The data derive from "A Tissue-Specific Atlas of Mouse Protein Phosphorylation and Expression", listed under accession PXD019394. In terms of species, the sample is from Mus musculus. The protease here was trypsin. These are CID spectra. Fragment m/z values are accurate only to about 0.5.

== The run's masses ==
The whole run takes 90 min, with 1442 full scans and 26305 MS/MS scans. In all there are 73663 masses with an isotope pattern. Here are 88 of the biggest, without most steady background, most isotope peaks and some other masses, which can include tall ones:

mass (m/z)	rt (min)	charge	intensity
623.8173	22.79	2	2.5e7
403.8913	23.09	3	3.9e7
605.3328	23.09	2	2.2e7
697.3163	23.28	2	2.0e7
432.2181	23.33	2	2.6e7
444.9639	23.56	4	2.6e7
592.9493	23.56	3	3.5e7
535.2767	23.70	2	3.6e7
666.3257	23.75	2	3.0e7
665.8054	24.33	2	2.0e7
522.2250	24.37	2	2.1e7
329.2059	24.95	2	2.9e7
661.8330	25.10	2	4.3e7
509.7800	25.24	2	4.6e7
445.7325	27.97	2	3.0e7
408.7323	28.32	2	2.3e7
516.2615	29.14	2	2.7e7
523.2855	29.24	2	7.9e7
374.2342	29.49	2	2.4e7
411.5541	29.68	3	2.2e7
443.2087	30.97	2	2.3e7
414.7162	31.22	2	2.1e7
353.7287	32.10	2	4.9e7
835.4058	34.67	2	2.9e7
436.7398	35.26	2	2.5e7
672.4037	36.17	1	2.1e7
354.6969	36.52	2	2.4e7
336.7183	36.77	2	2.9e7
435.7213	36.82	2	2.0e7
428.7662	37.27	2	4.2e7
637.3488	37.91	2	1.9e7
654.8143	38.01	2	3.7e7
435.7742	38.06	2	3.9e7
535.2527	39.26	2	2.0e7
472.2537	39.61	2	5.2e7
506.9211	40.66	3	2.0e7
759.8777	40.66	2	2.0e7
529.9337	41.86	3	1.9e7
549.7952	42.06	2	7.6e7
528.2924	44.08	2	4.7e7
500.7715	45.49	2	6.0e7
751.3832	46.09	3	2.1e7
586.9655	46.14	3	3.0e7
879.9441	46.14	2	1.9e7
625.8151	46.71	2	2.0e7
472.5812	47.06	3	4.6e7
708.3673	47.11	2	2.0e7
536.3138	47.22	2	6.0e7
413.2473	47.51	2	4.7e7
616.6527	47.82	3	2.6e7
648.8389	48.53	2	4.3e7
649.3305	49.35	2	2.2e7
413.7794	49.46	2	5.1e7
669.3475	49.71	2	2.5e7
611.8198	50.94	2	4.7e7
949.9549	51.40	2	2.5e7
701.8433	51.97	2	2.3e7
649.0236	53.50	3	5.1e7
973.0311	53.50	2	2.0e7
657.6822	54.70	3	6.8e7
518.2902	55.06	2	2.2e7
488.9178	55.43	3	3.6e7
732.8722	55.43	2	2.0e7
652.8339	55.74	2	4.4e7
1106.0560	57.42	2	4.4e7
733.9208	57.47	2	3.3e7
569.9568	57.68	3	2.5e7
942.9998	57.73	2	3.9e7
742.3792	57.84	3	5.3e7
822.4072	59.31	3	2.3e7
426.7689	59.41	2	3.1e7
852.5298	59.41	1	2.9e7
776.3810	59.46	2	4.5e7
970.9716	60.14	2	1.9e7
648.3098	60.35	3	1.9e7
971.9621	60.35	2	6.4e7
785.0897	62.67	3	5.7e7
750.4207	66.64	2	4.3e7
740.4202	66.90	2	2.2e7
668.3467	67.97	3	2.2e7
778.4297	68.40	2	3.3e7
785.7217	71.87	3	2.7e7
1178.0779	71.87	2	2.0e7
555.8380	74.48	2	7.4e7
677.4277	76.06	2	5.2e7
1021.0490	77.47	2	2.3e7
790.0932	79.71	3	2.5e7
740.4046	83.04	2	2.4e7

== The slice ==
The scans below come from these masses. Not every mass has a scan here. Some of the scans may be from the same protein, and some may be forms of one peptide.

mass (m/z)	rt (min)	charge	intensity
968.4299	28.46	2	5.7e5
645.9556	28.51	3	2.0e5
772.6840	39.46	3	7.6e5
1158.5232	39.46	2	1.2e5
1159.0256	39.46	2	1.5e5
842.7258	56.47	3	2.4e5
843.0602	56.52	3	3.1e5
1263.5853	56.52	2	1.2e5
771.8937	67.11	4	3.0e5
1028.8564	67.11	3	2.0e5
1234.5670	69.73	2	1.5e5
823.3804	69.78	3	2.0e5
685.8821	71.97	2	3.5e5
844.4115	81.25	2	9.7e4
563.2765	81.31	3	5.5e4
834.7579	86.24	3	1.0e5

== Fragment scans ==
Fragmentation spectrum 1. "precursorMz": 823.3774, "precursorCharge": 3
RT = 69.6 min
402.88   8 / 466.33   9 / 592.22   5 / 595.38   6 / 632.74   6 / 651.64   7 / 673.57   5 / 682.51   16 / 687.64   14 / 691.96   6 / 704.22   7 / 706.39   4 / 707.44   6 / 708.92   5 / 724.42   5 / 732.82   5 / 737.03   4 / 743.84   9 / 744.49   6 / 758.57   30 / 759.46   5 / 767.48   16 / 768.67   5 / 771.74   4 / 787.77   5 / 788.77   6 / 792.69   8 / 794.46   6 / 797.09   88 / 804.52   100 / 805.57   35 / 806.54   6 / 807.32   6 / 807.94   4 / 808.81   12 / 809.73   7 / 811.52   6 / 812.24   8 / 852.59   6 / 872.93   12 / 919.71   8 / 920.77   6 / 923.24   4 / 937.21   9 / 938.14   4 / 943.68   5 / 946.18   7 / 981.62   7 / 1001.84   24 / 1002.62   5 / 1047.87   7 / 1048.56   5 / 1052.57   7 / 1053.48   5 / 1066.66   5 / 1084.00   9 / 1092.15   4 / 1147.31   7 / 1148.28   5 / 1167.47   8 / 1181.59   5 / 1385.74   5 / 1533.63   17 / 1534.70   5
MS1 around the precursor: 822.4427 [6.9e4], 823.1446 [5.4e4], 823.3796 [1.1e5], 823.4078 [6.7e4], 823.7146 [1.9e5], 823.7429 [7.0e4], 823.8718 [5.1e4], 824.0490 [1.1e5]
Fragment assignments: y6 (804.52); y6(2+) (402.88); y11(2+) (651.64); y12(2+) +D (708.92); b4 (592.22); b6 +DS (794.46); b7 +E (923.24); b8 +E (1052.57); b9 +D (1167.47); b10(2+) +P (632.74); b11(2+) +V (682.51); b12(2+) +T (732.82); b13-H2O (1533.63); b13-H2O(2+) (767.48); y6 iso1 (805.57); b8 iso1 (1053.48); b13-H2O iso1 (1534.70)
Proposed sequence: WEFEDSEEDPVTSIPYQLQR
Estimated confidence: fairly confident, 90%

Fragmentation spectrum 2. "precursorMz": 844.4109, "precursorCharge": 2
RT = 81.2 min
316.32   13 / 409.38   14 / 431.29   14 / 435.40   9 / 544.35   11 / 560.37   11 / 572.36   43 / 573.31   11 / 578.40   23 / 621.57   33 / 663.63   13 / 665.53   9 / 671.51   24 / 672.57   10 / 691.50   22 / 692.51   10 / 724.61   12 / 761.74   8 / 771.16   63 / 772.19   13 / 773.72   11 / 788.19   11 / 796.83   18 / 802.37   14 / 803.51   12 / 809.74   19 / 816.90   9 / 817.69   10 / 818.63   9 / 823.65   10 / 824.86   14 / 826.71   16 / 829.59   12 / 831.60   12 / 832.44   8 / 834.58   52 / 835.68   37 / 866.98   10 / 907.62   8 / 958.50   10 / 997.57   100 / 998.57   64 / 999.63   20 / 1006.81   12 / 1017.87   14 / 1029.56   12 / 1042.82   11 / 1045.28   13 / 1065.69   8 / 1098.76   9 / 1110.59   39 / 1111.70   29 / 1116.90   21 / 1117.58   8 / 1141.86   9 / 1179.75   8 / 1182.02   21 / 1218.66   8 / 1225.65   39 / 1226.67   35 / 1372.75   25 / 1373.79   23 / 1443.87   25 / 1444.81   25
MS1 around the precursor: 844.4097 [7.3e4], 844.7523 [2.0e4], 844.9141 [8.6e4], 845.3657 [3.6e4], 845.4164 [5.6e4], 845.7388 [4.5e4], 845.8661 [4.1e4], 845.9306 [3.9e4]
Fragment assignments: y3 +SFR (409.38); y4 +Y (572.36); y5 +V (671.51); y6 +Y (834.58); y7 +Y (997.57); y8 +I (1110.59); y9 +D (1225.65); y10 +F (1372.75); y11 +A (1443.87); y12(2+) +P (771.16); b3 +FPA (316.32); b5 +FD (578.40); b6 +I (691.50); b5-H2O (560.37); a4 (435.40); y4 iso1 (573.31); y5 iso1 (672.57); b6 iso1 (692.51); y7 iso1 (998.57); y8 iso1 (1111.70); y9 iso1 (1226.67); y10 iso1 (1373.79); y11 iso1 (1444.81)
Proposed sequence: FPAFDIYYVYSFR
Estimated confidence: confident, 99%

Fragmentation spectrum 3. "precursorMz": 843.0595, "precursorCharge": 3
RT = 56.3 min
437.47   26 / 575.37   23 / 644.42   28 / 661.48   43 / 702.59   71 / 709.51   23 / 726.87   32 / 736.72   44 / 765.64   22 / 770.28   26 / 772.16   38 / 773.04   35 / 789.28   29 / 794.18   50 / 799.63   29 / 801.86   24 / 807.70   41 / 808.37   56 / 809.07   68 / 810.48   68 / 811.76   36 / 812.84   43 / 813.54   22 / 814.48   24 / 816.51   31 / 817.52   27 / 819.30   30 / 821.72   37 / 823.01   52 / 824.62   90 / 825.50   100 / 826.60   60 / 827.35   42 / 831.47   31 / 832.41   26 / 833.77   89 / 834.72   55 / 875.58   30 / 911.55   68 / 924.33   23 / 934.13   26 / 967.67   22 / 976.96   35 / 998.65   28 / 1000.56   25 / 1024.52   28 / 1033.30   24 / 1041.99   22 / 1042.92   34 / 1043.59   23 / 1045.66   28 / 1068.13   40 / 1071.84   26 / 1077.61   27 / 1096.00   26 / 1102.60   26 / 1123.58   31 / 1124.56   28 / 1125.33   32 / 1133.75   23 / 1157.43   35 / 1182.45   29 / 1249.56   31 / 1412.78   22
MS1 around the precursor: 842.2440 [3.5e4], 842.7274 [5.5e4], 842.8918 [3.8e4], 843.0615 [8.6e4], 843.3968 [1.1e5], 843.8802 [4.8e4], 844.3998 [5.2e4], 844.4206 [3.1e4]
Fragment assignments: y6 (661.48); y7 +Y (824.62); y8 +S (911.55); y12(2+) (702.59); y14(2+) +YV (833.77); y17(2+) +TND (998.65); y18(2+) +S (1041.99); b10 (1024.52); b11 +V (1123.58); b14(2+) +SQN (726.87); b15(2+) +Y (808.37); b18(2+) +SYS (976.96); b21(2+) +SIL (1133.75); y6-NH3 (644.42); y18-H2O(2+) (1033.30); b15-H2O(2+) (799.63); b20-H2O(2+) (1068.13); b11 iso1 (1124.56)
Proposed sequence: EGSVASTNDYVSQNYSYSSILNK with an M+1 precursor
Estimated confidence: fairly confident, 85%

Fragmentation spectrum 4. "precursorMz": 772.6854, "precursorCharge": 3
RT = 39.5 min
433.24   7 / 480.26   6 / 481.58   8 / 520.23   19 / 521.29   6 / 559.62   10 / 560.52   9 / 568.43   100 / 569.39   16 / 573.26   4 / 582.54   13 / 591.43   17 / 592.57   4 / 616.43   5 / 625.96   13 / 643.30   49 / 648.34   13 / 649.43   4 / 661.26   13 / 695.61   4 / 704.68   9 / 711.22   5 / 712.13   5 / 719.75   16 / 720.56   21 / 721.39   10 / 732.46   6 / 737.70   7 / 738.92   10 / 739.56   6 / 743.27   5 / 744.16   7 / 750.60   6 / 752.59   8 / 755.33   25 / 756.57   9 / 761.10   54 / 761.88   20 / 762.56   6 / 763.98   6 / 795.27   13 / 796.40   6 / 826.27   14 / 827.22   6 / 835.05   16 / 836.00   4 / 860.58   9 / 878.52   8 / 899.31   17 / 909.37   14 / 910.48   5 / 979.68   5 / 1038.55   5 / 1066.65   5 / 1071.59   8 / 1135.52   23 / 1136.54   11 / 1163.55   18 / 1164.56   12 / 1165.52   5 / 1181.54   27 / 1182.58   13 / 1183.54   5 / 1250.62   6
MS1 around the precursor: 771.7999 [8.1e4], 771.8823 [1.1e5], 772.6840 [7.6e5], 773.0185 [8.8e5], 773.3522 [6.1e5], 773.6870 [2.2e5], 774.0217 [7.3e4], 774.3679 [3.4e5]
Fragment assignments: y3 +EER (433.24); y4 +S (520.23); y5 +Q (648.34); y6 +F (795.27); y7 +N (909.37); y8 +E (1038.55); y9 +P (1135.52); y9(2+) (568.43); y10 +D (1250.62); y10(2+) (625.96); y12(2+) +TS (719.75); b7 (878.52); b9 +TS (1066.65); b10 +D (1181.54); b10(2+) (591.43); b12(2+) +PE (704.68); b13(2+) +N (761.10); b14(2+) +F (835.05); b18(2+) (1071.59); b6-H2O (732.46); b10-H2O (1163.55); b13-H2O(2+) (752.59); y16-H2O(3+) or y16-NH3(3+) (643.30); y4 iso1 (521.29); y5 iso1 (649.43); y6 iso1 (796.40); y7 iso1 (910.48); y9 iso1 (1136.54); b10-H2O iso1 (1164.56); b10 iso1 (1182.58)
Proposed sequence: ELEQHIQTSDPENFQSEER
Estimated confidence: confident, 99%

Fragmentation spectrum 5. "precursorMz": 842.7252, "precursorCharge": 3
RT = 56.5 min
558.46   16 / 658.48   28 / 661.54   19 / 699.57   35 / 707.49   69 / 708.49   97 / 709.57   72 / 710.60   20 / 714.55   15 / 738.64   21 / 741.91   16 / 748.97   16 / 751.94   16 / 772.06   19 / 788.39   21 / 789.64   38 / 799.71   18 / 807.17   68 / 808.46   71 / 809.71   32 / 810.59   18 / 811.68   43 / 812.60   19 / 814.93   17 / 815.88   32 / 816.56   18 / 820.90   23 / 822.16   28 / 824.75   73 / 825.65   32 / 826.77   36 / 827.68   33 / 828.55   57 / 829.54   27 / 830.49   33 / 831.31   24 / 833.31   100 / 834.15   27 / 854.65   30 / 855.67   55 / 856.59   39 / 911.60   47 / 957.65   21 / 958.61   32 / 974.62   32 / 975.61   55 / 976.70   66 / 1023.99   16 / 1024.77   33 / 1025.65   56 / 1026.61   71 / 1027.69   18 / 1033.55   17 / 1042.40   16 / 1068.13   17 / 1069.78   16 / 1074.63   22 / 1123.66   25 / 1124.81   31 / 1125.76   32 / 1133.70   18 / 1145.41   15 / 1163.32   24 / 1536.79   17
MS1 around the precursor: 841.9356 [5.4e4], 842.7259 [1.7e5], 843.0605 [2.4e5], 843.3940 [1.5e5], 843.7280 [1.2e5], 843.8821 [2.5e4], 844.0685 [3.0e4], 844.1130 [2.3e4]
Fragment assignments: y6 (661.54); y7 +Y (824.75); y8 +S (911.60); y9 +Y (1074.63); y13(2+) (751.94); y18(2+) (1042.40); b10 (1024.77); b11 +V (1123.66); b15(2+) (808.46); b21(2+) (1133.70); b15-H2O(2+) (799.71); b21-H2O(2+) (1124.81); y7 iso1 (825.65)
Proposed sequence: EGSVASTNDYVSQNYSYSSILNK
Estimated confidence: fairly confident, 90%

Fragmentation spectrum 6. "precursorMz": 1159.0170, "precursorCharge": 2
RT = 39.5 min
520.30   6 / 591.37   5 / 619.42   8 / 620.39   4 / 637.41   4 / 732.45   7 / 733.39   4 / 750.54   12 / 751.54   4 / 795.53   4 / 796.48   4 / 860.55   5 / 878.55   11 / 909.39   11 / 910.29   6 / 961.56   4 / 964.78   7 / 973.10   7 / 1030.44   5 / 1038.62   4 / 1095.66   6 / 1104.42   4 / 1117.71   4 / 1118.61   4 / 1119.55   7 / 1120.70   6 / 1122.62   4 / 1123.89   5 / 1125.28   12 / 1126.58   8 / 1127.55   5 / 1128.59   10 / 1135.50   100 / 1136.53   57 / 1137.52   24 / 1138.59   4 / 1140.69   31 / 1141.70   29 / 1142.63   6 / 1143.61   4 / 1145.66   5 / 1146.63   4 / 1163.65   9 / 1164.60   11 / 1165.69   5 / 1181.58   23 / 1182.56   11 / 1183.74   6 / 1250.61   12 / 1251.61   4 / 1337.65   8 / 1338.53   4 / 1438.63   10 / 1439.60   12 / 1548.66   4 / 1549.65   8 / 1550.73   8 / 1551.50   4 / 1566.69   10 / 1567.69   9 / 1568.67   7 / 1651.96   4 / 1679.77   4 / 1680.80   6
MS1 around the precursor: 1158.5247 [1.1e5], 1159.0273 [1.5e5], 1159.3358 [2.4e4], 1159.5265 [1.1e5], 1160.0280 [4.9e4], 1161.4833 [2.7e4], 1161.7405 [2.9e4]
Fragment assignments: y4 (520.30); y6 +FQ (795.53); y7 +N (909.39); y9 +PE (1135.50); y10 +D (1250.61); y11 +S (1337.65); y12 +T (1438.63); y13 +Q (1566.69); y14 +I (1679.77); y16(2+) +QH (973.10); b5 (637.41); b6 +I (750.54); b7 +Q (878.55); b10 +TSD (1181.58); y13-H2O (1548.66); y13-NH3 (1549.65); b5-H2O (619.42); b6-H2O (732.45); b7-H2O (860.55); b8-H2O (961.56); b10-H2O (1163.65); b10-NH3 (1164.60); b6 iso1 (751.54); y7 iso1 (910.29); y9 iso1 (1136.53); b10-NH3 iso1 (1165.69); b10 iso1 (1182.56); y10 iso1 (1251.61); y11 iso1 (1338.53); y13-NH3 iso1 (1550.73); y13 iso1 (1567.69)
Proposed sequence: ELEQHIQTSDPENFQSEER with an M+1 precursor
Estimated confidence: tentative, 50%
Could also be: ELEQHIQTSDPEN[Deamidated]FQSEER, doubtful, 20%; ELEQHIQTSDPENFQ[Deamidated]SEER, doubtful, 20%

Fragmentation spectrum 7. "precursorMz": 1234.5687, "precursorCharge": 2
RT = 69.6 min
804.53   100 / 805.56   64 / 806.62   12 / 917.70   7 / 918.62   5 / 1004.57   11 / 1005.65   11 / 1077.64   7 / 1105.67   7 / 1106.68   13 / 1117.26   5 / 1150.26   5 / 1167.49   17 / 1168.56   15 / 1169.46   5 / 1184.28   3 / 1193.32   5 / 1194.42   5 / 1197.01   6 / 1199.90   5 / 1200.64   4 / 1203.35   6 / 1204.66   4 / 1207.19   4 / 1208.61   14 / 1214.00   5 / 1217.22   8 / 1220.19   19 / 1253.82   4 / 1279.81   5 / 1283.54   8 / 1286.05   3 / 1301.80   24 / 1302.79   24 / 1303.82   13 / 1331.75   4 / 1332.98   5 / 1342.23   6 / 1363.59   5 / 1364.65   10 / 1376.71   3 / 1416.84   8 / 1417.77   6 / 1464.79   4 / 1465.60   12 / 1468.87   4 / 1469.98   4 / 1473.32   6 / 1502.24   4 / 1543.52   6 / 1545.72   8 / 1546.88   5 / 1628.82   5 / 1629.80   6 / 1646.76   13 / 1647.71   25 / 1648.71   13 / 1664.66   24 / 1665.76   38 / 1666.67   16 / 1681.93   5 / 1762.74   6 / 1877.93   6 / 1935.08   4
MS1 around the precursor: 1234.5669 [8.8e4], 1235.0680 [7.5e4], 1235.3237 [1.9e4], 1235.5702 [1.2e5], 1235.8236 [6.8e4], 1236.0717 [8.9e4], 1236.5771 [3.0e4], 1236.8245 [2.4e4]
Fragment assignments: y6 (804.53); y7 +I (917.70); y8 +S (1004.57); y9 +T (1105.67); y10 +V (1204.66); y11 +P (1301.80); y12 +D (1416.84); y13 +E (1545.72); b9 (1167.49); b11 +PV (1363.59); b12 +T (1464.79); b14 +SI (1664.66); b14-H2O (1646.76); b14-NH3 (1647.71); y6 iso1 (805.56); y7 iso1 (918.62); b9 iso1 (1168.56); y11 iso1 (1302.79); y12 iso1 (1417.77); y13 iso1 (1546.88); b14-NH3 iso1 (1648.71)
Proposed sequence: WEFEDSEEDPVTSIPYQLQR
Estimated confidence: fairly confident, 90%

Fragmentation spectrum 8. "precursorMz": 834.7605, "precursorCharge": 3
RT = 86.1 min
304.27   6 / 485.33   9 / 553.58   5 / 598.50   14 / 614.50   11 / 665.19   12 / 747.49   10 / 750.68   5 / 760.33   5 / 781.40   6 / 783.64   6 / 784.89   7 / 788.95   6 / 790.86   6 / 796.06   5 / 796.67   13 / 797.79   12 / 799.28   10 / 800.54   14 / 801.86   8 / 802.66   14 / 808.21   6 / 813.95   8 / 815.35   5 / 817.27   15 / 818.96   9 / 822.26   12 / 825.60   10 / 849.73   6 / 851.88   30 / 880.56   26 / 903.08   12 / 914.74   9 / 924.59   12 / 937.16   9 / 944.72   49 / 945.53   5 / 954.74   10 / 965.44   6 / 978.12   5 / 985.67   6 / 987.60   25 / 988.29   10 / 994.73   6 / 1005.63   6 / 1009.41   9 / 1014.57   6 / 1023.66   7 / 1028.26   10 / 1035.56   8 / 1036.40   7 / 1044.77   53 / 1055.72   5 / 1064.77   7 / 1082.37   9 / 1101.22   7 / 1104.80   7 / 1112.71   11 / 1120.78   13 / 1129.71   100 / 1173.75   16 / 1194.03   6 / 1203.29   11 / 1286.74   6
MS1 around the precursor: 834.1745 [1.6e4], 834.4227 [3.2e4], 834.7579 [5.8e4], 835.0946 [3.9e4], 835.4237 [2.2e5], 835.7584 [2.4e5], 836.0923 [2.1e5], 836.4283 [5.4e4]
Fragment assignments: y3 +FYR (485.33); y4 +I (598.50); y7 +GAV (825.60); y9 +DD (1055.72); y11(2+) +IC[Carbamidomethyl] (665.19); y14(2+) +PLY (851.88); y15(2+) +W (944.72); b6 (614.50); b7 +W (800.54); b10 +PLY (1173.75); b11 +I (1286.74); b16(2+) (903.08); b18(2+) +VI (1009.41); b8-NH3 (880.56)
Proposed sequence: VSTLNVWPLYIC[Carbamidomethyl]DDGAVIFYR with an M+1 precursor
Estimated confidence: fairly confident, 90%

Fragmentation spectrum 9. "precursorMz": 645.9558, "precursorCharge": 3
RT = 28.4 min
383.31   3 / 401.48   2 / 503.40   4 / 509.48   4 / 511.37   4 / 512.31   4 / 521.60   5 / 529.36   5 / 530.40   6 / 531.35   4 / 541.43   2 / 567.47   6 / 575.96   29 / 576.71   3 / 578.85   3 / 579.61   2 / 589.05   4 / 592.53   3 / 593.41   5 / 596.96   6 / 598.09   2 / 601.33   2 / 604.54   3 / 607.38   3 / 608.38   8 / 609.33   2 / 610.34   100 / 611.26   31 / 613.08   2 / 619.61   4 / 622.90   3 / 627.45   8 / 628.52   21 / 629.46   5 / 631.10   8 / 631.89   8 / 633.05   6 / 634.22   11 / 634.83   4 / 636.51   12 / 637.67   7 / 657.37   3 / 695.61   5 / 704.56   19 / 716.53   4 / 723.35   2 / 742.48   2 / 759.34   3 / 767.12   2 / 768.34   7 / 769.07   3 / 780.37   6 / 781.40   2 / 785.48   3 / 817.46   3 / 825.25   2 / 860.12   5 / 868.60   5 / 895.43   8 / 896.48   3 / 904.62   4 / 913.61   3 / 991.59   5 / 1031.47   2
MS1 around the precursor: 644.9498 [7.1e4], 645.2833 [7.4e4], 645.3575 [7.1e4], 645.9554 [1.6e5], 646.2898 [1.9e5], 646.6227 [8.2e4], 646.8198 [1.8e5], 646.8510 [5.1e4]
Fragment assignments: y6 (608.38); y7 +D (723.35); y8 +G (780.37); y13(2+) (704.56); b5 (529.36); b6 +Q (657.37); b7 +Q (785.48); b8 +Q (913.61); y9 or b17(2+) (895.43); y6 iso1 (609.33); y8 iso1 (781.40)
Proposed sequence: SLSLQQQQQDGDN[Deamidated]GDSSK
Estimated confidence: fairly confident, 90%

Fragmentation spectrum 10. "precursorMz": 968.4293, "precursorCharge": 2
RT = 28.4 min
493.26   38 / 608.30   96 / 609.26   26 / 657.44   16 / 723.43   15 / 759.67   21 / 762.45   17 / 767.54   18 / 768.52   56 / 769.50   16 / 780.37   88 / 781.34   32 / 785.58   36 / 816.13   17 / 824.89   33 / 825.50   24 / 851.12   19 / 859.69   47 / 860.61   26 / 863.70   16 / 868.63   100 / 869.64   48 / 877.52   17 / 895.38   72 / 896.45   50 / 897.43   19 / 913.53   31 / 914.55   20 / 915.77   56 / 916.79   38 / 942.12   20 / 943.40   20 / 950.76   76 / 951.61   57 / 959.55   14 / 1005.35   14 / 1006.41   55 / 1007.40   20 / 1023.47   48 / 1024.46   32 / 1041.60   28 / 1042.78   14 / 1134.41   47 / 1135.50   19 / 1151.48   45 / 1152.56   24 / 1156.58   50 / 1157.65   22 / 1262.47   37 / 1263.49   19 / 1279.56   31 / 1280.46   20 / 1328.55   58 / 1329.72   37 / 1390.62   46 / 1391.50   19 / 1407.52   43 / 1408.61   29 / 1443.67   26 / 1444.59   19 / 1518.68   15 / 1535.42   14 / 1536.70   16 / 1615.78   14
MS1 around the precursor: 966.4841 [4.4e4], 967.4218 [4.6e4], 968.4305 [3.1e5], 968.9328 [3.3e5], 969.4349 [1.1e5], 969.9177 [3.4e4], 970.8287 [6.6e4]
Same neutral mass as scan 9, in a different charge state and at about the same time. The peaks in common include that scan's b6, b7, b8, y6, y7 and y8.
Fragment assignments: y5 (493.26); y6 +N[Deamidated] (608.30); y7 +D (723.43); y8 +G (780.37); y9 +D (895.38); y10 +Q (1023.47); y11 +Q (1151.48); y12 +Q (1279.56); y13 +Q (1407.52); y15(2+) +LQ (824.89); y16(2+) +S (868.63); b6 (657.44); b7 +Q (785.58); b8 +Q (913.53); b9 +Q (1041.60); b10 +D (1156.58); b12 +GD (1328.55); b13 +N[Deamidated] (1443.67); b15 +GD (1615.78); y10-H2O (1005.35); y14-NH3 (1518.68); b7-H2O (767.54); y14(2+) or b7-NH3 (768.52); precursor-H2O(2+) (959.55); y6 iso1 (609.26); y8 iso1 (781.34); y9 iso1 (896.45); b8 iso1 (914.55); y10 iso1 (1024.46); b9 iso1 (1042.78); y11 iso1 (1152.56); b10 iso1 (1157.65); y12 iso1 (1280.46); b12 iso1 (1329.72); y13 iso1 (1408.61); b13 iso1 (1444.59)
Proposed sequence: SLSLQQQQQDGDN[Deamidated]GDSSK
Estimated confidence: confident, 98%

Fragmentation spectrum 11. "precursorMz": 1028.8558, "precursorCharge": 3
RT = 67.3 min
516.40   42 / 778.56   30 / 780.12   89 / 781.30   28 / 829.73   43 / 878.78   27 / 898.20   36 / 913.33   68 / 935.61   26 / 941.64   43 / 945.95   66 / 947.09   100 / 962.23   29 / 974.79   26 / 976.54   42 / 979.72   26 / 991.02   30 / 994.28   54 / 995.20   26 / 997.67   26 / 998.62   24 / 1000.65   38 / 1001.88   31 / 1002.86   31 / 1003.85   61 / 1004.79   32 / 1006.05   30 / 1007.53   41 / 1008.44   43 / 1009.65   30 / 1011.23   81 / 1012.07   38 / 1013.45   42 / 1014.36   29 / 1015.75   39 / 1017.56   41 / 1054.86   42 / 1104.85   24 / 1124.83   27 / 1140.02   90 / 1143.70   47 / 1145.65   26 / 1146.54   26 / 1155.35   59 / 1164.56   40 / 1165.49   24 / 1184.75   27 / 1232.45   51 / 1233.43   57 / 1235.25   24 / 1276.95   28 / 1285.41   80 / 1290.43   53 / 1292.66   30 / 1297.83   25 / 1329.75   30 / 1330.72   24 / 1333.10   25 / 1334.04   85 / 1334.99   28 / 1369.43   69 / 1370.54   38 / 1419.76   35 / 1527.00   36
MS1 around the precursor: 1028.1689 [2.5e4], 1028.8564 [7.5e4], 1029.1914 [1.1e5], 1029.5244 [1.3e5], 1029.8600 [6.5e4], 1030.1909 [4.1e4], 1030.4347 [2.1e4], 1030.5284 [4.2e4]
Fragment assignments: y5 (516.40); y7 +YV (778.56); y11 (1164.56); y12 +Q (1292.66); y14(2+) +HE (780.12); y15(2+) +V (829.73); y16(2+) +V (878.78); y17(2+) +L (935.61); y18(2+) +H (1003.85); y19(2+) +T (1054.86); y21(2+) +GL (1140.02); y22(2+) +W (1232.45); y23(2+) +D (1290.43); y24(2+) +S (1334.04); y25(2+) +A (1369.43); y25(3+) (913.33); b14 (1527.00); b20(2+) (1104.85); b23(2+) +VYV (1285.41); y11-H2O (1146.54); y11 iso1 (1165.49)
Proposed sequence: TFVASDWGLTHLVVHEQTGEVYVGAVNR
Estimated confidence: confident, 99%

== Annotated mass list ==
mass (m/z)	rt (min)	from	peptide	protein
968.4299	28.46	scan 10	SLSLQQQQQDGDN[Deamidated]GDSSK	Usp47
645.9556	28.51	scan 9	SLSLQQQQQDGDN[Deamidated]GDSSK	Usp47
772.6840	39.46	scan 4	ELEQHIQTSDPENFQSEER	Usp47
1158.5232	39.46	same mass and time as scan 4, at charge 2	ELEQHIQTSDPENFQSEER	Usp47
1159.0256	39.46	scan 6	ELEQHIQTSDPENFQSEER with an M+1 precursor (modification uncertain)	Usp47
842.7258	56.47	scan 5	EGSVASTNDYVSQNYSYSSILNK	Usp47
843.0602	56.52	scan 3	EGSVASTNDYVSQNYSYSSILNK with an M+1 precursor	Usp47
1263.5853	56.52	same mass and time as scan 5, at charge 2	EGSVASTNDYVSQNYSYSSILNK	Usp47
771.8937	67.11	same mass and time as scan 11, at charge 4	TFVASDWGLTHLVVHEQTGEVYVGAVNR	Plxna1
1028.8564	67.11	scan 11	TFVASDWGLTHLVVHEQTGEVYVGAVNR	Plxna1
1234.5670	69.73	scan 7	WEFEDSEEDPVTSIPYQLQR	Usp47
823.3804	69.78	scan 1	WEFEDSEEDPVTSIPYQLQR	Usp47
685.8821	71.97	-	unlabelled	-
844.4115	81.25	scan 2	FPAFDIYYVYSFR	Plxna1
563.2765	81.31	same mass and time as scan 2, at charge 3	FPAFDIYYVYSFR	Plxna1
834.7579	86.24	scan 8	VSTLNVWPLYIC[Carbamidomethyl]DDGAVIFYR with an M+1 precursor	Usp47

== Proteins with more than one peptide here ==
- Scans 1, 3, 4, 5, 6, 7, 8, 9 and 10: 5 peptides of Ubiquitin carboxyl-terminal hydrolase 47 (Usp47, Q8BY87). These scans cover residues 160-182, 219-238, 882-899, 926-944 and 1299-1319 of its 1376 residues.
- Scans 2 and 11: 2 peptides of Plexin-A1 (Plxna1, P70206). These scans cover residues 41-68 and 237-249 of its 1894 residues.